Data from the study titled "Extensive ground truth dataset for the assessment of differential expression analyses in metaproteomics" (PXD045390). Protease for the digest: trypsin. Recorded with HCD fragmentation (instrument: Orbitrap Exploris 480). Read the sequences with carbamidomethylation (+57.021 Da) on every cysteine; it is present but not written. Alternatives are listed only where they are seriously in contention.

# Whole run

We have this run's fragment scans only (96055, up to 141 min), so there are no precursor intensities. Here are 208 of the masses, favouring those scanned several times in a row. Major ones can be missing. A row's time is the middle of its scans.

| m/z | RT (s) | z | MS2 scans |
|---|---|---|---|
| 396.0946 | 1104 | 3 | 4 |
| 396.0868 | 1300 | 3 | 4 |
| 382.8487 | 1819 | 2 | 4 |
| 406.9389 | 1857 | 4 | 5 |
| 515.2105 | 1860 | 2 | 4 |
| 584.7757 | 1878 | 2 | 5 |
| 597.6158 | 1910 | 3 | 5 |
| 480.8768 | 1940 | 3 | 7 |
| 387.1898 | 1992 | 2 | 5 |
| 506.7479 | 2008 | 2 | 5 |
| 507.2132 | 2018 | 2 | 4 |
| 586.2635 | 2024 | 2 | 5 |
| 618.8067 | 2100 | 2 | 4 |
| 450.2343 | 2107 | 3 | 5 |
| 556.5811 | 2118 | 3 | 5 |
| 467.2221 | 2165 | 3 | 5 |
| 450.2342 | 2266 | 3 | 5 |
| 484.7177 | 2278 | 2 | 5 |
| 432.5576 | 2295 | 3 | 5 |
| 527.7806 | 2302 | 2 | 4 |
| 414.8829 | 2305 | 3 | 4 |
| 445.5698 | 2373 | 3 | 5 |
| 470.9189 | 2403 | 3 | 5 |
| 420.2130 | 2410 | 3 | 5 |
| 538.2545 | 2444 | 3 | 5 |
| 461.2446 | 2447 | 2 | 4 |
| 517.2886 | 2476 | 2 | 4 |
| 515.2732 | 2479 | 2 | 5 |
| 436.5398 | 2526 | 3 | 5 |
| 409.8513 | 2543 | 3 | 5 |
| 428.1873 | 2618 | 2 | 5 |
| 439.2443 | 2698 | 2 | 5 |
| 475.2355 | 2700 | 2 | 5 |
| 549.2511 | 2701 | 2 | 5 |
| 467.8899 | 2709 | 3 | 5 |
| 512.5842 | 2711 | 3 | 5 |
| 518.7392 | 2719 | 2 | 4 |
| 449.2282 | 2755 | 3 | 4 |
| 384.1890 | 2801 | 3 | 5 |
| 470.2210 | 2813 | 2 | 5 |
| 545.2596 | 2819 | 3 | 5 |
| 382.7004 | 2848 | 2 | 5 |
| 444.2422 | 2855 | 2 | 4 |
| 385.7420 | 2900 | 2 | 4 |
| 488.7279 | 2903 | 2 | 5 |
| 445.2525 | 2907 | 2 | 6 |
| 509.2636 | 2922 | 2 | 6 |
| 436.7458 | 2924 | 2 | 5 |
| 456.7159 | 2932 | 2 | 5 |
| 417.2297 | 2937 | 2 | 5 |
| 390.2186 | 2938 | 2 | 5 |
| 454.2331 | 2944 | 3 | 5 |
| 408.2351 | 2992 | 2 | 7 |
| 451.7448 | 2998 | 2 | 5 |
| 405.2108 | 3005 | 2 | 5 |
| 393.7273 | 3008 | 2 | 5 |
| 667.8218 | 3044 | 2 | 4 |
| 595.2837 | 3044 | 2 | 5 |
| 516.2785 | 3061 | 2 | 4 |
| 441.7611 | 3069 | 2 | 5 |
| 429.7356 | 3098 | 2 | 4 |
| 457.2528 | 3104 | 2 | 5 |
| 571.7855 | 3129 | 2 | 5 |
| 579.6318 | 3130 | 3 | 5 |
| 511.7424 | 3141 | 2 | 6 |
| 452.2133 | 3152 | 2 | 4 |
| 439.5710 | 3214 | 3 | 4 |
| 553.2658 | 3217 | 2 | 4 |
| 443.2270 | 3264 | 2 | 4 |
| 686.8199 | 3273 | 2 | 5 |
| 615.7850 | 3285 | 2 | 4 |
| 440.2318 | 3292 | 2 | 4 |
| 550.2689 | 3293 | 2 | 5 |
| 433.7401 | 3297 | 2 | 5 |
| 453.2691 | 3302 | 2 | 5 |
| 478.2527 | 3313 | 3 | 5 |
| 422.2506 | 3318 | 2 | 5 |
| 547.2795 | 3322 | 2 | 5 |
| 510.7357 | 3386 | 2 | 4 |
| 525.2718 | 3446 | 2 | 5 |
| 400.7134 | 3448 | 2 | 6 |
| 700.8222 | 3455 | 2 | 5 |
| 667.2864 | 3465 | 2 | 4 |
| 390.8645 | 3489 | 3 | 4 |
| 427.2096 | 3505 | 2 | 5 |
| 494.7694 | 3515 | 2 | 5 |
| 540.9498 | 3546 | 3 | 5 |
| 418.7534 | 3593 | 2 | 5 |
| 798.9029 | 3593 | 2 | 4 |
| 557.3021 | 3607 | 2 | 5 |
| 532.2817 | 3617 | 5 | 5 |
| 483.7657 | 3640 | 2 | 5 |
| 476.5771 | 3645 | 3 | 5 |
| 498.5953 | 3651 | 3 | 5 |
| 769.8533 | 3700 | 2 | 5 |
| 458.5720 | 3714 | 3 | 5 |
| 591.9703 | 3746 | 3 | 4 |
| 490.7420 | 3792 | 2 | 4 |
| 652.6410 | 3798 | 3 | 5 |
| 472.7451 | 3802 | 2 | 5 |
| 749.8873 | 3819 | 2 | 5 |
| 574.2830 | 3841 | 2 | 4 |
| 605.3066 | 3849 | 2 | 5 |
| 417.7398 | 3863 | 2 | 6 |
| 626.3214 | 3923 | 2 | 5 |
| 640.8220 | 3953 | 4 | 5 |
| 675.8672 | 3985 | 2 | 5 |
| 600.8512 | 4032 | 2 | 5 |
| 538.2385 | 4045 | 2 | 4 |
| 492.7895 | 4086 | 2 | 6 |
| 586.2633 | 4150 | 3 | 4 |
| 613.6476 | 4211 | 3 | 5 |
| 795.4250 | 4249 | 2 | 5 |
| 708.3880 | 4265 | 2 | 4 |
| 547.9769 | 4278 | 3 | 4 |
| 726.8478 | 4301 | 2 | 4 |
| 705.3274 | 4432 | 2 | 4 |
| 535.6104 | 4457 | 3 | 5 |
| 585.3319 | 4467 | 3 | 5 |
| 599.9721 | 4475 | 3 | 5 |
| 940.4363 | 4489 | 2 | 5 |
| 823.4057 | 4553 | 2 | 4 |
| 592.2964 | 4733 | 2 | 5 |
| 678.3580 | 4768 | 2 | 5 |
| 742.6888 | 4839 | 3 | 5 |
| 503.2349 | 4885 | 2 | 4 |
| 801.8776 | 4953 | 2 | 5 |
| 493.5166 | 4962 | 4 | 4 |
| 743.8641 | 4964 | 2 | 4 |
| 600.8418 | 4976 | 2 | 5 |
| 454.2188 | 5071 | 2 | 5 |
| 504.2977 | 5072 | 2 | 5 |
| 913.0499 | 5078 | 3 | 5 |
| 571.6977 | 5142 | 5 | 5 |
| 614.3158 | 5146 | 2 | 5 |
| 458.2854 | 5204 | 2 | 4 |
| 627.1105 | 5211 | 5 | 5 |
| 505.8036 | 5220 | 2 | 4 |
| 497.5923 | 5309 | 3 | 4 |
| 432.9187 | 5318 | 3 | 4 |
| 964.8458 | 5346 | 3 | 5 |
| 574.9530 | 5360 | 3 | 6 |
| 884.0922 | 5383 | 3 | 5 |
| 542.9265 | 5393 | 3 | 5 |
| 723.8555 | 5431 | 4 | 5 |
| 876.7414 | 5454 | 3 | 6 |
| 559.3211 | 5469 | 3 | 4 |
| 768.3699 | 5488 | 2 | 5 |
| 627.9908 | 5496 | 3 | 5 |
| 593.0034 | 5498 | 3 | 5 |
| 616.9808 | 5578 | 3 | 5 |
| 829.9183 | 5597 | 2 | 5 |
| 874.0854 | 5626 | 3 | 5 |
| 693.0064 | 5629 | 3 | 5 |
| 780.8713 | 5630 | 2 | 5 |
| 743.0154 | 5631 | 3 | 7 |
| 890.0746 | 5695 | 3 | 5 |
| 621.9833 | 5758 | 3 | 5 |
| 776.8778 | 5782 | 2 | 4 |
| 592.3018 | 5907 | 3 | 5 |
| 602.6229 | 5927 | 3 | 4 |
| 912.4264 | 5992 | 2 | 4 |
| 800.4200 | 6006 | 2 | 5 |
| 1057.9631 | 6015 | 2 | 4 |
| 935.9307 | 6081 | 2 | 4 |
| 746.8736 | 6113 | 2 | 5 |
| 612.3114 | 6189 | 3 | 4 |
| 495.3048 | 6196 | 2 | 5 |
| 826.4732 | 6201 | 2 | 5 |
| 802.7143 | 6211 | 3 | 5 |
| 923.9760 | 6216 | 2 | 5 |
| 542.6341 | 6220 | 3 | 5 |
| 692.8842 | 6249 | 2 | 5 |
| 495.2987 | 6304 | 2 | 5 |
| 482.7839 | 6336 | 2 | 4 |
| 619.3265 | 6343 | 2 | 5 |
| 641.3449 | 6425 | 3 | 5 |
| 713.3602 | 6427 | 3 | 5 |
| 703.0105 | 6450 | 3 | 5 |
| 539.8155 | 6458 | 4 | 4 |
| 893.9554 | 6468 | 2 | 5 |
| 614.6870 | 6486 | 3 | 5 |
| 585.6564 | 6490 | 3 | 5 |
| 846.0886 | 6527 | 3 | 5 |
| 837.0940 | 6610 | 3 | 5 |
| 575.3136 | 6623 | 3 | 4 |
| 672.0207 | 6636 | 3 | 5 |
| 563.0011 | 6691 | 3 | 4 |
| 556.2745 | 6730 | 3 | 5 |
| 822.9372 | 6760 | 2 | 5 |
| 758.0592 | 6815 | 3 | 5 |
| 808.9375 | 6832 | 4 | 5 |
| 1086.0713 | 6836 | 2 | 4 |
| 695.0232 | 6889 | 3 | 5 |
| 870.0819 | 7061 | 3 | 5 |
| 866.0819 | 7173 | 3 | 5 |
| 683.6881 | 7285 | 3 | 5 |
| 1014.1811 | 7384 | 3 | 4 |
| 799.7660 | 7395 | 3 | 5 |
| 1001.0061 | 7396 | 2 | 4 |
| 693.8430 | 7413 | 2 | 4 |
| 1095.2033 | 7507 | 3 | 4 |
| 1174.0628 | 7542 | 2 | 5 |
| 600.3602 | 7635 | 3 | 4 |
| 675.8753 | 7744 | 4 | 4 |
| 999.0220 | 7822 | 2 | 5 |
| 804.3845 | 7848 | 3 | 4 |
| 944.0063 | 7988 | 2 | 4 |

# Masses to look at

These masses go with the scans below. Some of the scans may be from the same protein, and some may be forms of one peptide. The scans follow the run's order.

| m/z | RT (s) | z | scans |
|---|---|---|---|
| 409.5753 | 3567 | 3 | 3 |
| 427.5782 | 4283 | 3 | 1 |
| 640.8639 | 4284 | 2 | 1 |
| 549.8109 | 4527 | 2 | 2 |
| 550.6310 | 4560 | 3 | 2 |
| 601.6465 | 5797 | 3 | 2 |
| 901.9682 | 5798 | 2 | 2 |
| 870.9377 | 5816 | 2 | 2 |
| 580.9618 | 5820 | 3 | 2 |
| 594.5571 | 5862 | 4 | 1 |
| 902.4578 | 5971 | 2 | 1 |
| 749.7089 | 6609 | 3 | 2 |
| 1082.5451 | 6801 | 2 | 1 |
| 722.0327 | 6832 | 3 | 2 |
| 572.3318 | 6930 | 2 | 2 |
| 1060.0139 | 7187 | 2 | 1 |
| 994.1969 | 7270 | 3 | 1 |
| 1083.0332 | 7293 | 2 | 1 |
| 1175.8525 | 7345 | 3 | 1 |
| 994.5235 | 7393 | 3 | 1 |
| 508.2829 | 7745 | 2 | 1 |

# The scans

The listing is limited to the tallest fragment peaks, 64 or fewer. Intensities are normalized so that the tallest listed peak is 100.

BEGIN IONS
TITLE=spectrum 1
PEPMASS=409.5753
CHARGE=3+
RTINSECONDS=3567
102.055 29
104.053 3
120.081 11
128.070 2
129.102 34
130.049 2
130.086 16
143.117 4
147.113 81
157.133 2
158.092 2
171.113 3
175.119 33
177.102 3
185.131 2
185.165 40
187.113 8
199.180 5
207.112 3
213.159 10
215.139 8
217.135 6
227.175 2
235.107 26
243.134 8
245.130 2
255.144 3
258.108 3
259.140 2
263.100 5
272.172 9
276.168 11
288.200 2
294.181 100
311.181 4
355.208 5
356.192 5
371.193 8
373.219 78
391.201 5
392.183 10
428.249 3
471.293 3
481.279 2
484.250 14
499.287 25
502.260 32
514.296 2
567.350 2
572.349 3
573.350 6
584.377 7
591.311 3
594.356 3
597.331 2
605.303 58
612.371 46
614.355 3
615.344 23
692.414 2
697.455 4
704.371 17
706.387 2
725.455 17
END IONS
Annotated peaks:
mz,ion
175.119,y1+ +R
276.168,y2+ +T
373.219,y3+ +P
187.113,y3++
502.260,y4+ +E
615.344,y5+ +L
428.249,b4+
499.287,b5+ +A
612.371,b6+ +L
725.455,b7+ +L
158.092,y1-NH3+
259.140,y2-NH3+
355.208,y3-H2O+
356.192,y3-NH3+
484.250,y4-H2O+
597.331,y5-H2O+
481.279,b5-H2O+
594.356,b6-H2O+
471.293,a5+
584.377,a6+
697.455,a7+
258.108,GEA internal
371.193,LGEA internal
102.055,immonium E
Matches:
#1 KLGEALLEPTR 99%
Protein: Phosphoribosylformylglycinamidine cyclo-ligase (purM, Q1MIW9, Rhizobium johnstonii)

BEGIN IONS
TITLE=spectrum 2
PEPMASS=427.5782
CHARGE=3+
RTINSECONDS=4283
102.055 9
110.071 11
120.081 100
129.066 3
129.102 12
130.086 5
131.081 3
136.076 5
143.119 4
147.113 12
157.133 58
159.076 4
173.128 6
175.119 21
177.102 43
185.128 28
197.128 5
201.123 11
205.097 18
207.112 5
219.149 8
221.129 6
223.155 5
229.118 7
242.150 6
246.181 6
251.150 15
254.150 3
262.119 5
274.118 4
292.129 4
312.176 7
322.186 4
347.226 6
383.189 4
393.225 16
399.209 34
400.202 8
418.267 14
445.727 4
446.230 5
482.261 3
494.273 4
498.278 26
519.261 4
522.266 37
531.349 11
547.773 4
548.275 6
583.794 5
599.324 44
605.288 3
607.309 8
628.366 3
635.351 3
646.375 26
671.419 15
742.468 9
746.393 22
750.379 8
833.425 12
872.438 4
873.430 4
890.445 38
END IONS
Annotated peaks:
mz,ion
147.113,y1+ +K
246.181,y2+ +V
347.226,y3+ +T
418.267,y4+ +A
531.349,y5+ +L
646.375,y6+ +D
251.150,b2+ +HL
322.186,b3+ +A
393.225,b4+ +A
522.266,b5+ +E
635.351,b6+ +I
750.379,b7+ +D
129.102,y1-H2O+
130.086,y1-NH3+
201.123,y4-NH3++
628.366,y6-H2O+
223.155,a2+
494.273,a5+
102.055,immonium E
110.071,immonium H
Matches:
#1 HLAAEIDLATVK 99%
Protein: Phosphoribosylformylglycinamidine cyclo-ligase (purM, Q1MIW9, Rhizobium johnstonii)
Looks chimeric with: LAGFGSFTVSHR [z=3] - y1+ 175.119, b2+ 185.128, b3+ 242.150, y2+ 312.176, y3+ 399.209, y4+ 498.278, y5+ 599.324, y6+ 746.393, y7+ 833.425, y8+ 890.445

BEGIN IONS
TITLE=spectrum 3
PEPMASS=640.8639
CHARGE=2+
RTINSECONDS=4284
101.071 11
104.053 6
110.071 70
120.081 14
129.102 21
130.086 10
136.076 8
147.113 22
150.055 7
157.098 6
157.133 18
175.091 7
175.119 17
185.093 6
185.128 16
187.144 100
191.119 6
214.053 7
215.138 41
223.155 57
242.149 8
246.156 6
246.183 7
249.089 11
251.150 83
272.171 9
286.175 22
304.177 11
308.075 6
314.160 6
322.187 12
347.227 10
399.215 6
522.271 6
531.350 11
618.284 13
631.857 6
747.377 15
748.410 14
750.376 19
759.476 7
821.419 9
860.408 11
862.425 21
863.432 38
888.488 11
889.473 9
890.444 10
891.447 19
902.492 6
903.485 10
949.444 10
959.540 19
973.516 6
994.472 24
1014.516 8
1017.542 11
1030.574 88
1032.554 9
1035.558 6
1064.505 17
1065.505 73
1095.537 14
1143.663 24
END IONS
Same neutral mass as scan 2, in a different charge state and at about the same time. The peaks in common include scan 2's b2+, b3+, b5+, b7+, y1+, y2+, y3+ and y5+.
Annotated peaks:
mz,ion
147.113,y1+ +K
246.183,y2+ +V
347.227,y3+ +T
531.350,y5+ +LA
959.540,y9+
1030.574,y10+ +A
1143.663,y11+ +L
251.150,b2+ +HL
322.187,b3+ +A
522.271,b5+ +AE
750.376,b7+ +ID
1035.558,b10+ +LAT
129.102,y1-H2O+
130.086,y1-NH3+
304.177,b3-H2O+
1017.542,b10-H2O+
223.155,a2+
631.857,prec-H2O++
157.133,LA-CO internal
185.128,LA internal
286.175,LAT internal
110.071,immonium H
Matches:
#1 HLAAEIDLATVK 99%
Protein: Phosphoribosylformylglycinamidine cyclo-ligase (purM, Q1MIW9, Rhizobium johnstonii)

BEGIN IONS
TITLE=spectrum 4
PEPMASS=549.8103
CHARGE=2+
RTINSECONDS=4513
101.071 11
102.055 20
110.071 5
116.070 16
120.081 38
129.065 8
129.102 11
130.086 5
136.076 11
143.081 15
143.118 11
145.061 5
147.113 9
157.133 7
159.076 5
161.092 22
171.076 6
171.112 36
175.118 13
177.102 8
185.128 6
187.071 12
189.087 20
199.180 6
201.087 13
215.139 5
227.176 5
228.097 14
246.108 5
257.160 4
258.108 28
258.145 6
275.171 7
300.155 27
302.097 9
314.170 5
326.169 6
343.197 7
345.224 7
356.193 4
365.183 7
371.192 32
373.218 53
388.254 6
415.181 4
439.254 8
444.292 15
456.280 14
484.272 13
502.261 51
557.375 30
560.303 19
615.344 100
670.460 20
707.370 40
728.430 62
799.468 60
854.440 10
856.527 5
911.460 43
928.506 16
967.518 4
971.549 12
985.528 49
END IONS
Relative to scan 1, the neutral mass is about 128.10 Da lighter. Recurring here: scan 1's y1+, y3+, y4+ and y5+. Shifted by that mass: that scan's b4+ to 300.155 (b3+ here), b5+ to 371.192 (b4+ here), b6+ to 484.272 (b5+ here).
Annotated peaks:
mz,ion
175.118,y1+ +R
373.218,y3+ +PT
502.261,y4+ +E
615.344,y5+ +L
728.430,y6+ +L
799.468,y7+ +A
928.506,y8+ +E
985.528,y9+ +G
171.112,b2+ +LG
300.155,b3+ +E
371.192,b4+ +A
484.272,b5+ +L
356.193,y3-NH3+
967.518,y9-H2O+
143.118,a2+
343.197,a4+
456.280,a5+
157.133,AL-CO internal
159.076,GE-CO internal
185.128,AL internal
187.071,GE internal
199.180,LL-CO internal
201.087,EA internal
227.176,LL internal
258.108,GEA internal
314.170,EAL internal
102.055,immonium E
Matches:
#1 LGEALLEPTR 99%
Protein: Phosphoribosylformylglycinamidine cyclo-ligase (purM, Q1MIW9, Rhizobium johnstonii)
Looks chimeric with: STGFFGDIQK [z=2] - y1+ 147.113, b2+ 189.087, b3+ 246.108, y2+ 275.171, y3+ 388.254, y5+ 560.303, y6+ 707.370, y7+ 854.440, y8+ 911.460

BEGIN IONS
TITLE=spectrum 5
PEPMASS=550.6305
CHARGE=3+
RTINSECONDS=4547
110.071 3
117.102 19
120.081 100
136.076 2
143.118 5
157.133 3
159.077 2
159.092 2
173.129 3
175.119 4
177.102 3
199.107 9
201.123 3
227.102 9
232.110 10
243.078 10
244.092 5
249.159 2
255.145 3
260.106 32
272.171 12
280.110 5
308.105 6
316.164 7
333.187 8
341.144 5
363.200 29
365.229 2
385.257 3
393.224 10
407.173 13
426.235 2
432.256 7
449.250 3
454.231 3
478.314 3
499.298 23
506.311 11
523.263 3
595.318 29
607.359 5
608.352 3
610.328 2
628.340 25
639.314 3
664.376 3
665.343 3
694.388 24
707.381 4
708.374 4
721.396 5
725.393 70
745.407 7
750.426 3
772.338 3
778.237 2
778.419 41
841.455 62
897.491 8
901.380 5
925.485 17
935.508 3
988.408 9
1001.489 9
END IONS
Annotated peaks:
mz,ion
175.119,y1+ +R
272.171,y2+ +P
385.257,y3+ +I
499.298,y4+ +N
628.340,y5+ +E
725.393,y6+ +P
363.200,y6++
393.224,b4+
506.311,b5+ +I
607.359,b6+ +T
664.376,b7+ +G
721.396,b8+ +G
778.419,b9+ +G
925.485,b10+ +F
255.145,y2-NH3+
610.328,y5-H2O+
707.381,y6-H2O+
157.133,a2+
365.229,a4+
478.314,a5+
750.426,a9+
897.491,a10+
159.077,TG internal
199.107,PE-CO internal
227.102,PE internal
244.092,EN internal
341.144,PEN internal
454.231,PENI internal
110.071,immonium H
120.081,immonium F
Matches:
#1 ALAHITGGGFPENIPR 99%
Protein: Phosphoribosylformylglycinamidine cyclo-ligase (purM, Q1MIW9, Rhizobium johnstonii)
Looks chimeric with: VCFVYVGTR [z=2] - b2+ 260.106, y3+ 333.187, b3+ 407.173, y4+ 432.256, y5+ 595.318, y6+ 694.388, y7+ 841.455, y8+ 1001.489

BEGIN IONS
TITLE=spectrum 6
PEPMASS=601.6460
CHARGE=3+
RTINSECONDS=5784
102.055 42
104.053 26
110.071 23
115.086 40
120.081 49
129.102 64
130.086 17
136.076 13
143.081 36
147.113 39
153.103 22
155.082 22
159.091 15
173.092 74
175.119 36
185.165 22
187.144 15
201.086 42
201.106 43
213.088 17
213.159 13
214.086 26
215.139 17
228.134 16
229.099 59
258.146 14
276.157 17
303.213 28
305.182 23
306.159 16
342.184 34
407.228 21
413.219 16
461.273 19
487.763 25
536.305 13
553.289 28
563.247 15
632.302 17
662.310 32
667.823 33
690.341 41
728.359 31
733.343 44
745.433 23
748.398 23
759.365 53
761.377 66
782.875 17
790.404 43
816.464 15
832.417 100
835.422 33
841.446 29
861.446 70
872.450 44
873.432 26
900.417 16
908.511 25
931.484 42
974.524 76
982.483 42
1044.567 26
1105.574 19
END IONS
Annotated peaks:
mz,ion
147.113,y1+ +K
305.182,y3+ +GT
461.273,y5+ +GV
690.341,y7+ +ND
761.377,y8+ +A
832.417,y9+ +A
931.484,y10+ +V
1044.567,y11+ +L
143.081,b2+ +AA
563.247,b6+
759.365,b8+ +PV
872.450,b9+ +L
129.102,y1-H2O+
130.086,y1-NH3+
115.086,a2+
258.146,VGT internal
120.081,immonium F
Matches:
#1 AAGFTDPVLVAANDGVGTK 99%
Protein: Phosphoribosylformylglycinamidine cyclo-ligase (purM, Q1MIW9, Rhizobium johnstonii)
Looks chimeric with: AELDKNGLVMASGHFSPDFLEK [z=4] - b2+ 201.086, y2+ 276.157, y4+ 536.305, b7+ 728.359, y7+ 835.422, b8+ 841.446, y8+ 982.483

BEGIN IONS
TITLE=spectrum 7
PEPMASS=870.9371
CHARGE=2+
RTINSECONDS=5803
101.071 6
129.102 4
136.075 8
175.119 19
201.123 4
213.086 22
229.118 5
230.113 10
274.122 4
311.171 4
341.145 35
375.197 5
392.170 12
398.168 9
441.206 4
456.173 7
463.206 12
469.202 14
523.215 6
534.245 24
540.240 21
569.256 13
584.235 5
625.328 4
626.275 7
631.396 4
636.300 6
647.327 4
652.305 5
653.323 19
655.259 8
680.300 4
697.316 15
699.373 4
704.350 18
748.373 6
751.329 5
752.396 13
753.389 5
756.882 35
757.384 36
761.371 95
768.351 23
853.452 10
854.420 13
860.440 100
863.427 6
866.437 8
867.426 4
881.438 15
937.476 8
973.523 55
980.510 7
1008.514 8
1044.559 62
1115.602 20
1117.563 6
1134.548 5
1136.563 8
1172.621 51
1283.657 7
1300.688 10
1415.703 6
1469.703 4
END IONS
Annotated peaks:
mz,ion
175.119,y1+ +R
392.170,y3+ +GC
463.206,y4+ +A
534.245,y5+ +A
647.327,y6+ +I
704.350,y7+ +G
761.371,y8+ +G
860.440,y9+ +V
973.523,y10+ +I
1044.559,y11+ +A
1115.602,y12+ +A
1172.621,y13+ +G
1300.688,y14+ +Q
1415.703,y15+ +D
756.882,y16++ +P
229.118,b2+ +LD
569.256,b5+ +PDQ
626.275,b6+ +G
697.316,b7+ +A
768.351,b8+ +A
881.438,b9+ +I
980.510,b10+ +V
1283.657,y14-NH3+
748.373,y16-NH3++
751.329,b8-NH3+
863.427,b9-H2O+
201.123,a2+
213.086,DP internal
341.145,PDQ internal
398.168,PDQG internal
456.173,DPDQ internal
469.202,PDQGA internal
540.240,PDQGAA internal
101.071,immonium Q
757.384,y16++ 13C
Matches:
#1 LDPDQGAAIVGGIAAGCR 99%
Protein: Phosphoribosylformylglycinamidine cyclo-ligase (purM, Q1MIW9, Rhizobium johnstonii)

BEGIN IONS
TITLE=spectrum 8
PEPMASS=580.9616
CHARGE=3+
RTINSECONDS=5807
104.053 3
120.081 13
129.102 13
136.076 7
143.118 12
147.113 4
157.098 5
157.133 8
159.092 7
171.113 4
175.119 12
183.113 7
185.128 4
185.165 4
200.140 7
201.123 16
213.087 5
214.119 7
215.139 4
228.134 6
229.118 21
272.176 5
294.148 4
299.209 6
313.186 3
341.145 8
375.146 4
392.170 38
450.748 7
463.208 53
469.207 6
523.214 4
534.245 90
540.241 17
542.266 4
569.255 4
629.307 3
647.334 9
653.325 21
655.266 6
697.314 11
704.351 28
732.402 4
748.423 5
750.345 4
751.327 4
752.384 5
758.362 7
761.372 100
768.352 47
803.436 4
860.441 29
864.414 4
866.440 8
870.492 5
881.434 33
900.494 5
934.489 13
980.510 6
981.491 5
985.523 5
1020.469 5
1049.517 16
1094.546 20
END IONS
Same neutral mass as scan 7, in a different charge state and at about the same time. Shared peaks include scan 7's y1+, y3+, y4+, y5+, y6+, y7+, y8+ and y9+.
Annotated peaks:
mz,ion
175.119,y1+ +R
392.170,y3+ +GC
463.208,y4+ +A
534.245,y5+ +A
647.334,y6+ +I
704.351,y7+ +G
761.372,y8+ +G
860.441,y9+ +V
229.118,b2+ +LD
569.255,b5+ +PDQ
697.314,b7+ +GA
768.352,b8+ +A
881.434,b9+ +I
980.510,b10+ +V
1094.546,b12+ +GG
375.146,y3-NH3+
750.345,b8-H2O+
751.327,b8-NH3+
864.414,b9-NH3+
201.123,a2+
129.102,VG-CO internal
143.118,GI-CO internal
157.098,VG internal
157.133,AI-CO internal
171.113,GI internal
185.128,AI internal
213.087,DP internal
214.119,VGG internal
228.134,GGI internal
313.186,GAAI internal
341.145,PDQ internal
469.207,PDQGA internal
540.241,PDQGAA internal
Matches:
#1 LDPDQGAAIVGGIAAGCR 99%
Protein: Phosphoribosylformylglycinamidine cyclo-ligase (purM, Q1MIW9, Rhizobium johnstonii)

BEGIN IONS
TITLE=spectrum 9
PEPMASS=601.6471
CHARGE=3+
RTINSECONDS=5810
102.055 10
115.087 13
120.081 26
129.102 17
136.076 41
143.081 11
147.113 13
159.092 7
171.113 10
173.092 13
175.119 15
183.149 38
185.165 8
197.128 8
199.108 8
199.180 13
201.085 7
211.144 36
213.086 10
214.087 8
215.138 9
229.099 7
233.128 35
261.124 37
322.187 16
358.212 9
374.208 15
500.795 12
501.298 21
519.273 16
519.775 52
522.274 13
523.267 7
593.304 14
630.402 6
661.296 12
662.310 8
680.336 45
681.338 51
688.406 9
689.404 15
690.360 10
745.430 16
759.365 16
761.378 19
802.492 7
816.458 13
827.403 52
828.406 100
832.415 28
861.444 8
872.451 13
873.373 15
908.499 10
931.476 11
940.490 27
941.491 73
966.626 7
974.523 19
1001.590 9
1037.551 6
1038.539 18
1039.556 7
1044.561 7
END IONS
The same precursor as scan 6 and at about the same time. The peaks in common include scan 6's b2+, b8+, b9+, y1+, y8+, y9+, y10+ and y11+.
Annotated peaks:
mz,ion
147.113,y1+ +K
761.378,y8+
832.415,y9+ +A
931.476,y10+ +V
1044.561,y11+ +L
143.081,b2+ +AA
759.365,b8+
872.451,b9+ +L
129.102,y1-H2O+
115.087,a2+
120.081,immonium F
Matches:
#1 AAGFTDPVLVAANDGVGTK 90%
Protein: Phosphoribosylformylglycinamidine cyclo-ligase (purM, Q1MIW9, Rhizobium johnstonii)
Looks chimeric with: YPLFSAAEFR [z=2] - y1+ 175.119, b2+ 261.124, y2+ 322.187, b3+ 374.208, y5+ 593.304, y6+ 680.336, y7+ 827.403, y8+ 940.490

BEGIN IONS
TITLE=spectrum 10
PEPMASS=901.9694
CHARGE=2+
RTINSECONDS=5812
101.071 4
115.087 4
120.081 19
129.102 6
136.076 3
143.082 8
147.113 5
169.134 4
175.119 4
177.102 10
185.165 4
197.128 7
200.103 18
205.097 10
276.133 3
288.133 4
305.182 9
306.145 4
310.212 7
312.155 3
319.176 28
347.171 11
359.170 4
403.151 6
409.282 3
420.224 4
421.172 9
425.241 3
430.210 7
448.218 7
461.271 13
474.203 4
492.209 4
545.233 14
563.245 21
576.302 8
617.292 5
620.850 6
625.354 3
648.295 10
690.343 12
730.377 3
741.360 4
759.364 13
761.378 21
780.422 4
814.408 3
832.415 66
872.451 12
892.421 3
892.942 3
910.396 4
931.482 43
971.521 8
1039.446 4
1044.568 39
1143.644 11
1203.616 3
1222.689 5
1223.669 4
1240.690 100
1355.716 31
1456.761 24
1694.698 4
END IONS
Same neutral mass as scan 9, in a different charge state and at about the same time. The peaks in common include that scan's b2+, b8+, b9+, y1+, y8+, y9+, y10+ and y11+.
Annotated peaks:
mz,ion
147.113,y1+ +K
305.182,y3+ +GT
461.271,y5+ +GV
576.302,y6+ +D
690.343,y7+ +N
761.378,y8+ +A
832.415,y9+ +A
931.482,y10+ +V
1044.568,y11+ +L
1143.644,y12+ +V
1240.690,y13+ +P
620.850,y13++
1355.716,y14+ +D
1456.761,y15+ +T
143.082,b2+ +AA
200.103,b3+ +G
347.171,b4+ +F
448.218,b5+ +T
563.245,b6+ +D
759.364,b8+ +PV
872.451,b9+ +L
971.521,b10+ +V
129.102,y1-H2O+
814.408,y9-H2O+
1222.689,y13-H2O+
1223.669,y13-NH3+
430.210,b5-H2O+
545.233,b6-H2O+
741.360,b8-H2O+
115.087,a2+
319.176,a4+
420.224,a5+
169.134,PV-CO internal
177.102,GF-CO internal
197.128,PV internal
205.097,GF internal
276.133,AGF internal
288.133,GFT-H2O internal
306.145,GFT internal
310.212,PVL internal
312.155,DPV internal
409.282,PVLV internal
421.172,GFTD internal
425.241,DPVL internal
120.081,immonium F
Matches:
#1 AAGFTDPVLVAANDGVGTK 99%
Protein: Phosphoribosylformylglycinamidine cyclo-ligase (purM, Q1MIW9, Rhizobium johnstonii)

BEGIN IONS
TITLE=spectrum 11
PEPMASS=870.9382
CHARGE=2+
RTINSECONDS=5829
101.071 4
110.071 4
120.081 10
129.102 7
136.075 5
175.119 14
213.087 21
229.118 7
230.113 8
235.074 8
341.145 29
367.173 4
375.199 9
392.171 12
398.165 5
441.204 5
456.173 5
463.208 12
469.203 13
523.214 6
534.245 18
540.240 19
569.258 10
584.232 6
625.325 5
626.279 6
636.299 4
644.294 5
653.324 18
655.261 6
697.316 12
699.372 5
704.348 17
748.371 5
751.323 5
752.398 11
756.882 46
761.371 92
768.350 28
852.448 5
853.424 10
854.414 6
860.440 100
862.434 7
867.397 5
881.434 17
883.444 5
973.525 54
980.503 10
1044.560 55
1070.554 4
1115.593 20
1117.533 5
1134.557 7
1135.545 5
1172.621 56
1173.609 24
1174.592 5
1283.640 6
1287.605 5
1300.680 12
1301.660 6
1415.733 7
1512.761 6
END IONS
Same neutral mass as scan 8, at another charge and at about the same time. The peaks in common include scan 8's b10+, y1+, y3+, y4+, y5+, y7+, y8+ and y9+.
Annotated peaks:
mz,ion
175.119,y1+ +R
392.171,y3+ +GC
463.208,y4+ +A
534.245,y5+ +A
704.348,y7+ +GI
761.371,y8+ +G
860.440,y9+ +V
973.525,y10+ +I
1044.560,y11+ +A
1115.593,y12+ +A
1172.621,y13+ +G
1300.680,y14+ +Q
1512.761,y16+ +PD
756.882,y16++
229.118,b2+ +LD
569.258,b5+ +PDQ
626.279,b6+ +G
697.316,b7+ +A
768.350,b8+ +A
881.434,b9+ +I
980.503,b10+ +V
1283.640,y14-NH3+
748.371,y16-NH3++
751.323,b8-NH3+
213.087,DP internal
341.145,PDQ internal
398.165,PDQG internal
456.173,DPDQ internal
469.203,PDQGA internal
540.240,PDQGAA internal
101.071,immonium Q
Matches:
#1 LDPDQGAAIVGGIAAGCR 99%
Protein: Phosphoribosylformylglycinamidine cyclo-ligase (purM, Q1MIW9, Rhizobium johnstonii)

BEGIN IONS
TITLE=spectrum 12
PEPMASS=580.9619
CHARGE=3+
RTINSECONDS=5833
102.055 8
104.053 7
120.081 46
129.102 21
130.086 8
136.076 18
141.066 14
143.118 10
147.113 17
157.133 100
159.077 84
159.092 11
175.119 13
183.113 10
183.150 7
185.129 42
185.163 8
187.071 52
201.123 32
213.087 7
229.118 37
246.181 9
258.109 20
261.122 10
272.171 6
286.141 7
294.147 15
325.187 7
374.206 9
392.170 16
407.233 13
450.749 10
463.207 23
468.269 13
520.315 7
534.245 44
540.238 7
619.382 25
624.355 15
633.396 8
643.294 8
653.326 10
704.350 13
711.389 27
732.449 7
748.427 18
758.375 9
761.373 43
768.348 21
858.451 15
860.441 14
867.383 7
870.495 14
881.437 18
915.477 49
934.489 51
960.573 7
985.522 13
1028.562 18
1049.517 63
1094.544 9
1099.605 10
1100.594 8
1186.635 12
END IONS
The same precursor as scan 8 and at about the same time. Recurring here: that scan's b12+, y1+, y3+, y4+, y5+, y7+, y8+ and y9+.
Annotated peaks:
mz,ion
175.119,y1+ +R
392.170,y3+ +GC
463.207,y4+ +A
534.245,y5+ +A
704.350,y7+ +GI
761.373,y8+ +G
860.441,y9+ +V
229.118,b2+ +LD
768.348,b8+
881.437,b9+ +I
1094.544,b12+ +VGG
201.123,a2+
540.238,PDQGAA internal
Matches:
#1 LDPDQGAAIVGGIAAGCR 99%
Protein: Phosphoribosylformylglycinamidine cyclo-ligase (purM, Q1MIW9, Rhizobium johnstonii)
Looks chimeric with: IDGEDLLIM[+15.9949]K [z=2] - y1+ 147.113, b3+ 286.141, y2+ 294.147, y3+ 407.233, y4+ 520.315, y5+ 633.396, b6+ 643.294, y6+ 748.427, y8+ 934.489, y9+ 1049.517

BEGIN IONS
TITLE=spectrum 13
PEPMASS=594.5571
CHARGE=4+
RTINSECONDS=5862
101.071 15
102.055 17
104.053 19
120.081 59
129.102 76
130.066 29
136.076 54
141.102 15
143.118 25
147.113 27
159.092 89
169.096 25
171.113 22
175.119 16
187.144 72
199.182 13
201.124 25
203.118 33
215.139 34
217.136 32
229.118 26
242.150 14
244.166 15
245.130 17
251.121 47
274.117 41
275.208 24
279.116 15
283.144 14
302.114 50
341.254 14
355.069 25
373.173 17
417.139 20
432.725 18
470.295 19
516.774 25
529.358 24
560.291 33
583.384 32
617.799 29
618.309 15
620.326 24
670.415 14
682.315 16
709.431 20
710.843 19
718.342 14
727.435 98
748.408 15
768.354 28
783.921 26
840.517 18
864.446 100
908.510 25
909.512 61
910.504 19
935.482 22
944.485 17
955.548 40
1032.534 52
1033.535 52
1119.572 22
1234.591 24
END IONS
Annotated peaks:
mz,ion
147.113,y1+ +K
275.208,y2+ +K
620.326,y5+ +TED
864.446,y7+ +PF
432.725,y7++
935.482,y8+ +A
1032.534,y9+ +P
516.774,y9++
1119.572,y10+ +S
560.291,y10++
1234.591,y11+ +D
617.799,y11++
710.843,y12++ +W
768.354,y13++ +D
341.254,b3+ +KIV
470.295,b4+ +E
583.384,b5+ +L
670.415,b6+ +S
727.435,b7+ +G
840.517,b8+ +L
955.548,b9+ +D
129.102,y1-H2O+
709.431,b7-H2O+
141.102,PA-CO internal
143.118,GL-CO internal
169.096,PA internal
171.113,GL internal
201.124,LS internal
217.136,PF-CO internal
229.118,VE internal
245.130,PF internal
274.117,DW-CO internal
302.114,DW internal
373.173,EDK internal
417.139,DWD internal
718.342,PFTEDK internal
102.055,immonium E
120.081,immonium F
159.092,immonium W
1033.535,y9+ 13C
Matches:
#1 KIVELSGLDWDSPAPFTEDKK 99%
Protein: Phosphoribosylformylglycinamidine cyclo-ligase (purM, Q1MIW9, Rhizobium johnstonii)

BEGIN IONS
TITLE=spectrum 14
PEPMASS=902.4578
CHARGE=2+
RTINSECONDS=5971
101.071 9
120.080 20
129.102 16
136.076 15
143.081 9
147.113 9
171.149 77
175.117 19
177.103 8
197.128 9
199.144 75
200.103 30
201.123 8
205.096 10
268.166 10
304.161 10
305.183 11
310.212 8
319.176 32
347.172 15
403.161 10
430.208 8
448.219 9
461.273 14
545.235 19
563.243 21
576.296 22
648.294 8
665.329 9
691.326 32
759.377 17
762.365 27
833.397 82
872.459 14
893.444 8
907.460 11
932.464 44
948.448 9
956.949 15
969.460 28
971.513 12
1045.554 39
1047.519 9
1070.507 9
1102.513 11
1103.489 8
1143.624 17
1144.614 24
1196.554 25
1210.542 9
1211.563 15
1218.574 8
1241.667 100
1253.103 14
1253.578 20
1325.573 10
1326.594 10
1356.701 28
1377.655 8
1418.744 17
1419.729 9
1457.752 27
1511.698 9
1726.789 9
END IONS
Compared with scan 10, the neutral mass is about 0.98 Da heavier. Recurring here: scan 10's b6+, b8+, b9+, b10+, y1+, y3+, y5+ and y6+. Moved by the same mass: that scan's y7+ to 691.326, y8+ to 762.365, y9+ to 833.397, y10+ to 932.464, y11+ to 1045.554.
Annotated peaks:
mz,ion
147.113,y1+ +K
305.183,y3+ +GT
461.273,y5+ +GV
576.296,y6+ +D
691.326,y7+ +N[+0.9840]
762.365,y8+ +A
833.397,y9+ +A
932.464,y10+ +V
1045.554,y11+ +L
1144.614,y12+ +V
1241.667,y13+ +P
1356.701,y14+ +D
1457.752,y15+ +T
143.081,b2+ +AA
200.103,b3+ +G
347.172,b4+ +F
448.219,b5+ +T
563.243,b6+ +D
759.377,b8+ +PV
872.459,b9+ +L
971.513,b10+ +V
129.102,y1-H2O+
430.208,b5-H2O+
545.235,b6-H2O+
319.176,a4+
893.444,prec-H2O++
177.103,GF-CO internal
197.128,PV internal
205.096,GF internal
310.212,PVL internal
120.080,immonium F
Matches:
#1 AAGFTDPVLVAAN[+0.9840]DGVGTK 99%
Protein: Phosphoribosylformylglycinamidine cyclo-ligase (purM, Q1MIW9, Rhizobium johnstonii)

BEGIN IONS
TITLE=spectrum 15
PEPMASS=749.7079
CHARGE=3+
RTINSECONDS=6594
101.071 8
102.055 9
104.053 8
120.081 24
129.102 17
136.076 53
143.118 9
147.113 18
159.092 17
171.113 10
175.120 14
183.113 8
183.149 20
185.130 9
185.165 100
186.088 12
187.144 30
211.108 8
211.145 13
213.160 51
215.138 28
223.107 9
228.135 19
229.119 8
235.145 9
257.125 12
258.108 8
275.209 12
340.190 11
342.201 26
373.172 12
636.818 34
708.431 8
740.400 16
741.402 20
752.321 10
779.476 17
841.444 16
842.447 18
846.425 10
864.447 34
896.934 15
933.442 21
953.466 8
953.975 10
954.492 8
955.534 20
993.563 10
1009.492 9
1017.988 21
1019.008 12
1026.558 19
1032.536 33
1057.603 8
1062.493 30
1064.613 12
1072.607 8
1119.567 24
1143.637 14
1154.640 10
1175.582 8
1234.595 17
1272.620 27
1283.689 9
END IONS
Against scan 13, the neutral mass is about 128.10 Da lighter. Recurring here: that scan's y1+, y2+, y7+, y9+, y10+ and y11+. Shifted by that mass: that scan's b3+ to 213.160 (b2+ here), b4+ to 342.201 (b3+ here).
Annotated peaks:
mz,ion
147.113,y1+ +K
275.209,y2+ +K
864.447,y7+
1032.536,y9+ +PA
1119.567,y10+ +S
1234.595,y11+ +D
953.466,y17++
1017.988,y18++ +E
213.160,b2+ +IV
342.201,b3+ +E
129.102,y1-H2O+
185.165,a2+
373.172,EDK internal
102.055,immonium E
120.081,immonium F
159.092,immonium W
953.975,y17++ 13C
Matches:
#1 IVELSGLDWDSPAPFTEDKK 90%
Protein: Phosphoribosylformylglycinamidine cyclo-ligase (purM, Q1MIW9, Rhizobium johnstonii)

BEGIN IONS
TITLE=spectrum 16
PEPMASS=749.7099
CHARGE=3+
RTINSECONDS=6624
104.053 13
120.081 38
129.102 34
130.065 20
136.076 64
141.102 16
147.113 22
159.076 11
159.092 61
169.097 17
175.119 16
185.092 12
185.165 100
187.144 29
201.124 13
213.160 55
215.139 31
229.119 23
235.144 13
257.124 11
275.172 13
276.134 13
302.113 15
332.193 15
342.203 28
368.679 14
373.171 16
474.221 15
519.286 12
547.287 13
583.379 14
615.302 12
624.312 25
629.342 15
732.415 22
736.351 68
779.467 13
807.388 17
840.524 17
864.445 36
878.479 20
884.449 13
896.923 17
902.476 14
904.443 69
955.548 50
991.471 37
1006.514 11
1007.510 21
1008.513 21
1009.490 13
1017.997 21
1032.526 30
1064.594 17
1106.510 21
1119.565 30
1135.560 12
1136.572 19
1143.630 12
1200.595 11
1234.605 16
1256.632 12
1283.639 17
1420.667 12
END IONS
Against scan 13, the neutral mass is about 128.09 Da lighter. The peaks in common include scan 13's b5+, b8+, b9+ and y1+. Moved by the same mass, divided by the ion's charge: scan 13's y7+ to 736.351 (y6+ here), y7++ to 368.679 (y6++ here), y8+ to 807.388 (y7+ here), y9+ to 904.443 (y8+ here), y10+ to 991.471 (y9+ here).
Annotated peaks:
mz,ion
147.113,y1+ +K
736.351,y6+
368.679,y6++
807.388,y7+ +A
904.443,y8+ +P
991.471,y9+ +S
1106.510,y10+ +D
583.379,b5+
840.524,b8+ +SGL
955.548,b9+ +D
129.102,y1-H2O+
373.171,y3-H2O+
474.221,y4-H2O+
342.203,IVE internal
120.081,immonium F
159.092,immonium W
Matches:
#1 KIVELSGLDWDSPAPFTEDK 90%

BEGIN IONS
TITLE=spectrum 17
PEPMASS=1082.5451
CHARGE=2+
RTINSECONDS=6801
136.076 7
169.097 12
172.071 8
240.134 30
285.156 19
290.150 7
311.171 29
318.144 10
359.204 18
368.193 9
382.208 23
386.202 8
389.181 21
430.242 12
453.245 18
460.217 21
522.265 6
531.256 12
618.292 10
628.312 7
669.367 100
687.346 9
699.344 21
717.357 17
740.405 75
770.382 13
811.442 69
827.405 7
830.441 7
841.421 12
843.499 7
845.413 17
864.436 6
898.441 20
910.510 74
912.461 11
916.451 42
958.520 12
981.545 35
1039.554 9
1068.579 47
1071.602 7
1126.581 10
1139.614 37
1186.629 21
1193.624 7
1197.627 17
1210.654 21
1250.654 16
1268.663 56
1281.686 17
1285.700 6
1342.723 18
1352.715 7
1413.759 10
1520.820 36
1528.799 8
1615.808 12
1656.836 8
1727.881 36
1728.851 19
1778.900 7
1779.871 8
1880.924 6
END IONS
Annotated peaks:
mz,ion
843.499,y8+
958.520,y9+ +D
1071.602,y10+ +I
1186.629,y11+ +D
1285.700,y12+ +V
1342.723,y13+ +G
1413.759,y14+ +A
1528.799,y15+ +D
1615.808,y16+ +S
1778.900,y17+ +Y
172.071,b2+ +NG
285.156,b3+ +L
386.202,b4+ +T
1268.663,y12-NH3+
368.193,b4-H2O+
531.256,b5-H2O+
618.292,b6-H2O+
136.076,immonium Y
Matches:
#1 NGLTYSDAGVDIDAGNLLVEK 99%
Protein: Phosphoribosylformylglycinamidine cyclo-ligase (purM, Q1MIW9, Rhizobium johnstonii)
Looks chimeric with: AGTPQYVQAPIAAPGYAAPAAAAASAVAAPAAAPSR [z=3] - y3+ 359.204, y4+ 430.242, y7+ 669.367, b7+ 717.357, y8+ 740.405, y9+ 811.442, b8+ 845.413, y10+ 910.510, b9+ 916.451, y11+ 981.545, y12+ 1068.579, y13+ 1139.614, b12+ 1197.627, y14+ 1210.654, y15+ 1281.686, y18+ 1520.820, b17+ 1656.836, b18+ 1727.881

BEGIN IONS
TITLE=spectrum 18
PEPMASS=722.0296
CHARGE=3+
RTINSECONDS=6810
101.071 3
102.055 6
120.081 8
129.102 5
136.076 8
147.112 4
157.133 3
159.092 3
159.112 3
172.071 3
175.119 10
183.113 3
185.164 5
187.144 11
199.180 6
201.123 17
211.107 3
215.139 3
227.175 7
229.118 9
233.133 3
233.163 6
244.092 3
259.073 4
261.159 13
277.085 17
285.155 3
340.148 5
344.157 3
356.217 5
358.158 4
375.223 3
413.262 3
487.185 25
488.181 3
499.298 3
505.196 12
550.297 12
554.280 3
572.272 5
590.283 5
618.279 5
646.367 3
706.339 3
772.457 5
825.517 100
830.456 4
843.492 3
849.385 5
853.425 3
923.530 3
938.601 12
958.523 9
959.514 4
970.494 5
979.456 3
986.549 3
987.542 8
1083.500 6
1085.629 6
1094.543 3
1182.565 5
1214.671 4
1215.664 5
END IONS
Same neutral mass as scan 17, at another charge and at about the same time. The peaks in common include that scan's b2+, b3+, y8+ and y9+.
Annotated peaks:
mz,ion
147.112,y1+ +K
375.223,y3+ +VE
772.457,y7+
843.492,y8+ +A
958.523,y9+ +D
172.071,b2+ +NG
285.155,b3+ +L
129.102,y1-H2O+
102.055,immonium E
136.076,immonium Y
Matches:
#1 NGLTYSDAGVDIDAGNLLVEK 90%
Protein: Phosphoribosylformylglycinamidine cyclo-ligase (purM, Q1MIW9, Rhizobium johnstonii)
Looks chimeric with: EVEM[+15.9949]IPLEIVVR [z=2] - y1+ 175.119, b2+ 229.118, b3+ 358.158, b4+ 505.196, b5+ 618.279, y7+ 825.517, y8+ 938.601, y9+ 1085.629, y10+ 1214.671

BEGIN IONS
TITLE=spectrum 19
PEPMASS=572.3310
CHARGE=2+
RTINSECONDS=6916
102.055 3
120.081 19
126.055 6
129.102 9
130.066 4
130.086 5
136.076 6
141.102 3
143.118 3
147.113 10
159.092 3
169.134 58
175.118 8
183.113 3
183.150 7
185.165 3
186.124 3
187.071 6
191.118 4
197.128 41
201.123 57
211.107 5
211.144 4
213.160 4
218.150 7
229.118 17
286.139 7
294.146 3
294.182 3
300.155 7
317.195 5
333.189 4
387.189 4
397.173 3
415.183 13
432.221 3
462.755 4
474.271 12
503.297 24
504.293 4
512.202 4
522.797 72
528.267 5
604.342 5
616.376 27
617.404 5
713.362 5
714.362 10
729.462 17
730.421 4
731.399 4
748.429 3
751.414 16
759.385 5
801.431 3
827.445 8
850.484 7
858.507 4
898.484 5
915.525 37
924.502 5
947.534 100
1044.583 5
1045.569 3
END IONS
Annotated peaks:
mz,ion
147.113,y1+ +K
218.150,y2+ +A
604.342,y5+ +SWL
751.414,y6+ +F
850.484,y7+ +V
947.534,y8+ +P
474.271,y8++
1044.583,y9+ +P
522.797,y9++
197.128,b2+ +VP
294.182,b3+ +P
129.102,y1-H2O+
130.086,y1-NH3+
201.123,y2-NH3+
169.134,a2+
714.362,PPVFSW internal
120.081,immonium F
159.092,immonium W
Matches:
#1 VPPVFSWLAK 99%
Protein: Phosphoribosylformylglycinamidine cyclo-ligase (purM, Q1MIW9, Rhizobium johnstonii)
Looks chimeric with: DIGEILGLSAR [z=2] - y1+ 175.118, b2+ 229.118, b3+ 286.139, y3+ 333.189, b4+ 415.183, b5+ 528.267, y6+ 616.376, y7+ 729.462, y8+ 858.507, b9+ 898.484, y9+ 915.525

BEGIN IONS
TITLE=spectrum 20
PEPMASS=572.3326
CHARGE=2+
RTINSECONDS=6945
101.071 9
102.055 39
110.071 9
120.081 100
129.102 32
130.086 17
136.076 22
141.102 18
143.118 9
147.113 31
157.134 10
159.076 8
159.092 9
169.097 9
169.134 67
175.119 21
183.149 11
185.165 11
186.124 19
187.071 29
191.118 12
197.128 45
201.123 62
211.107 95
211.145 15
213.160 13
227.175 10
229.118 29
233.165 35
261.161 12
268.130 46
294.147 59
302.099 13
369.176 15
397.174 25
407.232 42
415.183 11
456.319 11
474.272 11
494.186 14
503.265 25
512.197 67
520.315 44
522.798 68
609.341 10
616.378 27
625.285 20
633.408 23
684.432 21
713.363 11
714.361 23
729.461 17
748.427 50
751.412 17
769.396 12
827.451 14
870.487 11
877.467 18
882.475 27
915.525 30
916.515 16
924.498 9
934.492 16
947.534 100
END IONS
The same precursor as scan 19 and at about the same time. Shared peaks include that scan's b2+, y1+, y6+, y8+, y8++ and y9++.
Annotated peaks:
mz,ion
147.113,y1+ +K
751.412,y6+
947.534,y8+ +PV
474.272,y8++
522.798,y9++ +P
197.128,b2+ +VP
129.102,y1-H2O+
130.086,y1-NH3+
201.123,y2-NH3+
609.341,b6-H2O+
169.134,a2+
714.361,PPVFSW internal
120.081,immonium F
159.092,immonium W
Matches:
#1 VPPVFSWLAK 90%
Protein: Phosphoribosylformylglycinamidine cyclo-ligase (purM, Q1MIW9, Rhizobium johnstonii)

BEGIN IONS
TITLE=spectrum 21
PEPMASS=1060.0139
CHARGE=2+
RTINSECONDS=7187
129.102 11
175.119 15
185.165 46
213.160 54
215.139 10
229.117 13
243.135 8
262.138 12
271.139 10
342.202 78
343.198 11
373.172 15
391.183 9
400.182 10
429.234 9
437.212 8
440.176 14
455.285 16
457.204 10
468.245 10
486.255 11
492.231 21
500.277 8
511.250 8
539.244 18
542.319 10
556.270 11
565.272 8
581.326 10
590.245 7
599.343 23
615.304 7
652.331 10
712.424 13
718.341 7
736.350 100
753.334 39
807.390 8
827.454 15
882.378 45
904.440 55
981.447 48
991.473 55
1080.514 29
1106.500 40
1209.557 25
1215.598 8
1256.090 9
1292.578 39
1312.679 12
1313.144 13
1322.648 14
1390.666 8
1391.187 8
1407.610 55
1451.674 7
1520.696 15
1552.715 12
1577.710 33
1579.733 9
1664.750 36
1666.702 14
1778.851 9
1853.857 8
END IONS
Compared with scan 15, the neutral mass is about 128.09 Da lighter. Shared peaks include scan 15's b2+ and b3+. Moved by the same mass: scan 15's y7+ to 736.350 (y6+ here), y9+ to 904.440 (y8+ here), y10+ to 991.473 (y9+ here), y11+ to 1106.500 (y10+ here).
Annotated peaks:
mz,ion
262.138,y2+ +DK
391.183,y3+ +E
492.231,y4+ +T
736.350,y6+ +PF
807.390,y7+ +A
904.440,y8+ +P
991.473,y9+ +S
1106.500,y10+ +D
1292.578,y11+ +W
1407.610,y12+ +D
1520.696,y13+ +L
1577.710,y14+ +G
1664.750,y15+ +S
213.160,b2+ +IV
342.202,b3+ +E
455.285,b4+ +L
542.319,b5+ +S
599.343,b6+ +G
712.424,b7+ +L
827.454,b8+ +D
1215.598,b11+ +WDS
129.102,y1-H2O+
373.172,y3-H2O+
718.341,y6-H2O+
581.326,b6-H2O+
185.165,a2+
215.139,EL-CO internal
229.117,VE internal
243.135,EL internal
429.234,VELS internal
590.245,PFTED internal
Matches:
#1 IVELSGLDWDSPAPFTEDK 99%
Protein: Phosphoribosylformylglycinamidine cyclo-ligase (purM, Q1MIW9, Rhizobium johnstonii)
Looks chimeric with: VGNEGVITVEEAKTAETELEVVEGMQFDR [z=3] - y1+ 175.119, b3+ 271.139, b4+ 400.182, y3+ 437.212, b5+ 457.204, b6+ 556.270, y4+ 565.272, y6+ 753.334, y7+ 882.378, y8+ 981.447, y9+ 1080.514, y10+ 1209.557, y11+ 1322.648, y16+ 1853.857

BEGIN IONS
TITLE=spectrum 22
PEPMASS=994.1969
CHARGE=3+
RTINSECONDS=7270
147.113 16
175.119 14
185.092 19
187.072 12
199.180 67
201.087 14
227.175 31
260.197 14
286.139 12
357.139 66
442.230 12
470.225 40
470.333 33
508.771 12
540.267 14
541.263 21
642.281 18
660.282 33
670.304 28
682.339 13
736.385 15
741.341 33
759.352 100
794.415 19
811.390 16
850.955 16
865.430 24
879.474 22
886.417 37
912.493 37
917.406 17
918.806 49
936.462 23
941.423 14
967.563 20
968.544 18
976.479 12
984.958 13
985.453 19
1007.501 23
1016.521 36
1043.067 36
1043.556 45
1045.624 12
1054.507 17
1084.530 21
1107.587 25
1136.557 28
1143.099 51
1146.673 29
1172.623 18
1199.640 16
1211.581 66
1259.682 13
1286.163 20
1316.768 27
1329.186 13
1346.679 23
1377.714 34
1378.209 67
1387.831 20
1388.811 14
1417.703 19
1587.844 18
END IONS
Annotated peaks:
mz,ion
175.119,y1+ +R
879.474,y8+
1016.521,y9+ +H
508.771,y9++
1172.623,y11+ +GV
1346.679,y13+ +SS
1417.703,y14+ +A
1587.844,y16+ +GL
794.415,y16++
850.955,y17++ +L
1043.067,y21++
1107.587,y22++ +E
1143.099,y23++ +A
1199.640,y24++ +I
1329.186,y27++ +SGD
1377.714,y28++ +P
918.806,y28+++
227.175,b2+ +LL
199.180,a2+
286.139,GDI internal
357.139,PSGD internal
470.225,PSGDI internal
541.263,PSGDIA internal
1378.209,y28++ 13C
Matches:
#1 LLPSGDIAEGDVILGLASSGVHSNGFSLVR 90%
Protein: Phosphoribosylformylglycinamidine cyclo-ligase (purM, Q1MIW9, Rhizobium johnstonii)

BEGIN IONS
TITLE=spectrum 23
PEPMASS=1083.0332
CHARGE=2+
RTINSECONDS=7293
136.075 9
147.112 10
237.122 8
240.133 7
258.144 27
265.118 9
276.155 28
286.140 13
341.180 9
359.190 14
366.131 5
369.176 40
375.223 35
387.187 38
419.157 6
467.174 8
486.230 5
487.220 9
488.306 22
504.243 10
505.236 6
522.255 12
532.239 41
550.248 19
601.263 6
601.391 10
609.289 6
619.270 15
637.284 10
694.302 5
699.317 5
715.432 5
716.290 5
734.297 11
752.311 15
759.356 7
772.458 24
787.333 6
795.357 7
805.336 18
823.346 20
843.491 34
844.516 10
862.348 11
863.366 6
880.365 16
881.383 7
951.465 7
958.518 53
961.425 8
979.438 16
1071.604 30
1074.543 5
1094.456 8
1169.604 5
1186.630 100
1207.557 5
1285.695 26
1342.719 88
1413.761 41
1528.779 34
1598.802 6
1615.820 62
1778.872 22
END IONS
Compared with scan 17, this peptide measures about 0.98 Da heavier. Shared peaks include that scan's y10+, y11+, y12+, y13+, y14+, y15+, y16+ and y17+. Shifted by that mass: scan 17's b3+ to 286.140, b4+ to 387.187.
Annotated peaks:
mz,ion
147.112,y1+ +K
276.155,y2+ +E
375.223,y3+ +V
488.306,y4+ +L
601.391,y5+ +L
715.432,y6+ +N
772.458,y7+ +G
843.491,y8+ +A
958.518,y9+ +D
1071.604,y10+ +I
1186.630,y11+ +D
1285.695,y12+ +V
1342.719,y13+ +G
1413.761,y14+ +A
1528.779,y15+ +D
1615.820,y16+ +S
1778.872,y17+ +Y
286.140,b3+ +N[+0.9840]GL
387.187,b4+ +T
550.248,b5+ +Y
637.284,b6+ +S
752.311,b7+ +D
823.346,b8+ +A
880.365,b9+ +G
979.438,b10+ +V
1094.456,b11+ +D
1207.557,b12+ +I
1169.604,y11-NH3+
1598.802,y16-NH3+
369.176,b4-H2O+
532.239,b5-H2O+
619.270,b6-H2O+
734.297,b7-H2O+
805.336,b8-H2O+
862.348,b9-H2O+
961.425,b10-H2O+
258.144,a3+
359.190,a4+
522.255,a5+
609.289,a6+
237.122,TY-CO internal
265.118,TY internal
366.131,YSD internal
467.174,TYSD internal
136.075,immonium Y
Matches:
#1 N[+0.9840]GLTYSDAGVDIDAGNLLVEK 99%
Protein: Phosphoribosylformylglycinamidine cyclo-ligase (purM, Q1MIW9, Rhizobium johnstonii)

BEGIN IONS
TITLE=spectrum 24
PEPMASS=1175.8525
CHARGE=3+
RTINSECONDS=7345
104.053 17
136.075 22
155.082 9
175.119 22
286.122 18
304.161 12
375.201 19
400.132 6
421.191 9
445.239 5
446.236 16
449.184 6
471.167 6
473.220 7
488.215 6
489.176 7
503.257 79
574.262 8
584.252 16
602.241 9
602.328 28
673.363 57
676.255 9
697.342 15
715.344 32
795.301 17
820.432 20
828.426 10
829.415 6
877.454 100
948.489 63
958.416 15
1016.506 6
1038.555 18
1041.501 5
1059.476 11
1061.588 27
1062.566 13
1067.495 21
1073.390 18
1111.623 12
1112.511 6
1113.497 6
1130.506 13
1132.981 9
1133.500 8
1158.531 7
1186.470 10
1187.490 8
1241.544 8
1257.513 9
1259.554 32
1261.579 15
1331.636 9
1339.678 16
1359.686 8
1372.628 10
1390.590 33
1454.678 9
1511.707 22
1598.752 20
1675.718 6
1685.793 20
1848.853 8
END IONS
Annotated peaks:
mz,ion
175.119,y1+ +R
304.161,y2+ +E
375.201,y3+ +A
446.236,y4+ +A
503.257,y5+ +G
602.328,y6+ +V
673.363,y7+ +A
820.432,y8+ +F
877.454,y9+ +G
948.489,y10+ +A
1061.588,y11+ +L
1339.678,y13+ +YD
1454.678,y14+ +D
1511.707,y15+ +G
1598.752,y16+ +S
1685.793,y17+ +S
1848.853,y18+ +Y
1067.495,y21++ +PGM
1132.981,y22++ +M
489.176,b5+
715.344,b7+ +LI
958.416,b10+ +GGE
1059.476,b11+ +T
1130.506,b12+ +A
1259.554,b13+ +E
1390.590,b14+ +M
1675.718,b17+ +PGM
400.132,b4-H2O+
471.167,b5-H2O+
584.252,b6-H2O+
697.342,b7-H2O+
1112.511,b12-H2O+
1241.544,b13-H2O+
155.082,PG internal
286.122,MPG internal
449.184,PGMY internal
104.053,immonium M
136.075,immonium Y
Matches:
#1 EAGCALIGGETAEMPGMYSSGDYDLAGFAVGAAER selected as M+2 99%
Protein: Phosphoribosylformylglycinamidine cyclo-ligase (purM, Q1MIW9, Rhizobium johnstonii)

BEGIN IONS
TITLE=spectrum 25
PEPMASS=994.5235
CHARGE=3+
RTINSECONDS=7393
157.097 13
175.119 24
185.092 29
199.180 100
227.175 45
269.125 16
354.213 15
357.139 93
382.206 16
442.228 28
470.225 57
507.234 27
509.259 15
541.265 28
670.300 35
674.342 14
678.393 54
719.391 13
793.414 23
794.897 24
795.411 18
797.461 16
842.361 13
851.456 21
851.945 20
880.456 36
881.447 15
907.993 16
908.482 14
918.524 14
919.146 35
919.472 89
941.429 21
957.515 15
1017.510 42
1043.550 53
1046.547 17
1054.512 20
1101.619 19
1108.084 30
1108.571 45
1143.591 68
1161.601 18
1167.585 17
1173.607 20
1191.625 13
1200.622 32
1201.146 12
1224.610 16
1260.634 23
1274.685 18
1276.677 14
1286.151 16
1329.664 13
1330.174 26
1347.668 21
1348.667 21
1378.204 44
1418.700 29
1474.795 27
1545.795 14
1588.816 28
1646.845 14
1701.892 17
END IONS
Compared with scan 22, the neutral mass is about 0.98 Da heavier. Recurring here: that scan's b2+ and y1+. Moved by the same mass, divided by the ion's charge: that scan's y8+ to 880.456, y9+ to 1017.510, y9++ to 509.259, y11+ to 1173.607, y13+ to 1347.668.
Annotated peaks:
mz,ion
175.119,y1+ +R
678.393,y6+
793.414,y7+ +N[+0.9840]
880.456,y8+ +S
1017.510,y9+ +H
509.259,y9++
1173.607,y11+ +GV
1260.634,y12+ +S
1347.668,y13+ +S
674.342,y13++
1418.700,y14+ +A
1588.816,y16+ +GL
794.897,y16++
1701.892,y17+ +L
851.456,y17++
907.993,y18++ +I
957.515,y19++ +V
1043.550,y21++ +GD
1108.084,y22++ +E
1143.591,y23++ +A
1286.151,y26++ +GDI
1329.664,y27++ +S
1378.204,y28++ +P
227.175,b2+ +LL
1167.585,b12+
1191.625,y24-NH3++
199.180,a2+
157.097,GV internal
185.092,PS internal
357.139,PSGD internal
470.225,PSGDI internal
541.265,PSGDIA internal
1330.174,y27++ 13C
1348.667,y13+ 13C
Matches:
#1 LLPSGDIAEGDVILGLASSGVHSN[+0.9840]GFSLVR 99%
Protein: Phosphoribosylformylglycinamidine cyclo-ligase (purM, Q1MIW9, Rhizobium johnstonii)

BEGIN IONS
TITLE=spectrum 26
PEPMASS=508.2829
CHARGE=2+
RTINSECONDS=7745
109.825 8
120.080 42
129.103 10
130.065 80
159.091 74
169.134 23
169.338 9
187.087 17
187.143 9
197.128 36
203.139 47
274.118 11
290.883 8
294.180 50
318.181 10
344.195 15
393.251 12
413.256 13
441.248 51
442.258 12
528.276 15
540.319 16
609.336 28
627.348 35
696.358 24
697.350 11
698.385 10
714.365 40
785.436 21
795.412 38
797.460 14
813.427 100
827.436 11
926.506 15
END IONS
Annotated peaks:
mz,ion
203.139,y2+ +LA
197.128,b2+ +VP
294.180,b3+ +P
393.251,b4+ +V
540.319,b5+ +F
627.348,b6+ +S
813.427,b7+ +W
926.506,b8+ +L
609.336,b6-H2O+
795.412,b7-H2O+
169.134,a2+
785.436,a7+
274.118,SW internal
344.195,PVF internal
441.248,PPVF internal
528.276,PPVFS internal
120.080,immonium F
159.091,immonium W
Matches:
#1 VPPVFSWLA 98%
Protein: Phosphoribosylformylglycinamidine cyclo-ligase (purM, Q1MIW9, Rhizobium johnstonii)

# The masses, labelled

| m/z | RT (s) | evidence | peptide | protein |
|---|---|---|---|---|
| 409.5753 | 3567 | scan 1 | KLGEALLEPTR | purM |
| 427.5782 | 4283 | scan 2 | HLAAEIDLATVK | purM |
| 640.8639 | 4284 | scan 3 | HLAAEIDLATVK | purM |
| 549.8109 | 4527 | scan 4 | LGEALLEPTR | purM |
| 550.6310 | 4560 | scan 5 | ALAHITGGGFPENIPR | purM |
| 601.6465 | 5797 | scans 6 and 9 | AAGFTDPVLVAANDGVGTK | purM |
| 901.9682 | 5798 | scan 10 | AAGFTDPVLVAANDGVGTK | purM |
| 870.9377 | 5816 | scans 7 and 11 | LDPDQGAAIVGGIAAGCR | purM |
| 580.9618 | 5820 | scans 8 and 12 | LDPDQGAAIVGGIAAGCR | purM |
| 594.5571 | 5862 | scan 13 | KIVELSGLDWDSPAPFTEDKK | purM |
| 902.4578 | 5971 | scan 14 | AAGFTDPVLVAAN[+0.9840]DGVGTK | purM |
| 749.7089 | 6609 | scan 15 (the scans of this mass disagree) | IVELSGLDWDSPAPFTEDKK | purM |
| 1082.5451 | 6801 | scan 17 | NGLTYSDAGVDIDAGNLLVEK | purM |
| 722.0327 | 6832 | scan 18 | NGLTYSDAGVDIDAGNLLVEK | purM |
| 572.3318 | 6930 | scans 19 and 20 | VPPVFSWLAK | purM |
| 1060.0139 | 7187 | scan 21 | IVELSGLDWDSPAPFTEDK | purM |
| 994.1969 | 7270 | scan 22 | LLPSGDIAEGDVILGLASSGVHSNGFSLVR | purM |
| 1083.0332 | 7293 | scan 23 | N[+0.9840]GLTYSDAGVDIDAGNLLVEK | purM |
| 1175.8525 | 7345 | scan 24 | EAGCALIGGETAEMPGMYSSGDYDLAGFAVGAAER selected as M+2 | purM |
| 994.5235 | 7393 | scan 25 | LLPSGDIAEGDVILGLASSGVHSN[+0.9840]GFSLVR | purM |
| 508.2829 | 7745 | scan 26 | VPPVFSWLA | purM |

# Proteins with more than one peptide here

- Scans 1, 2, 3, 4, 5, 6, 7, 8, 9, 10, 11, 12, 13, 14, 15, 17, 18, 19, 20, 21, 22, 23, 24, 25 and 26: 14 peptides of Phosphoribosylformylglycinamidine cyclo-ligase (purM, Q1MIW9, Rhizobium johnstonii). These scans cover residues 7-27, 55-73, 117-169, 172-232, 250-265 and 270-291 of its 357 residues.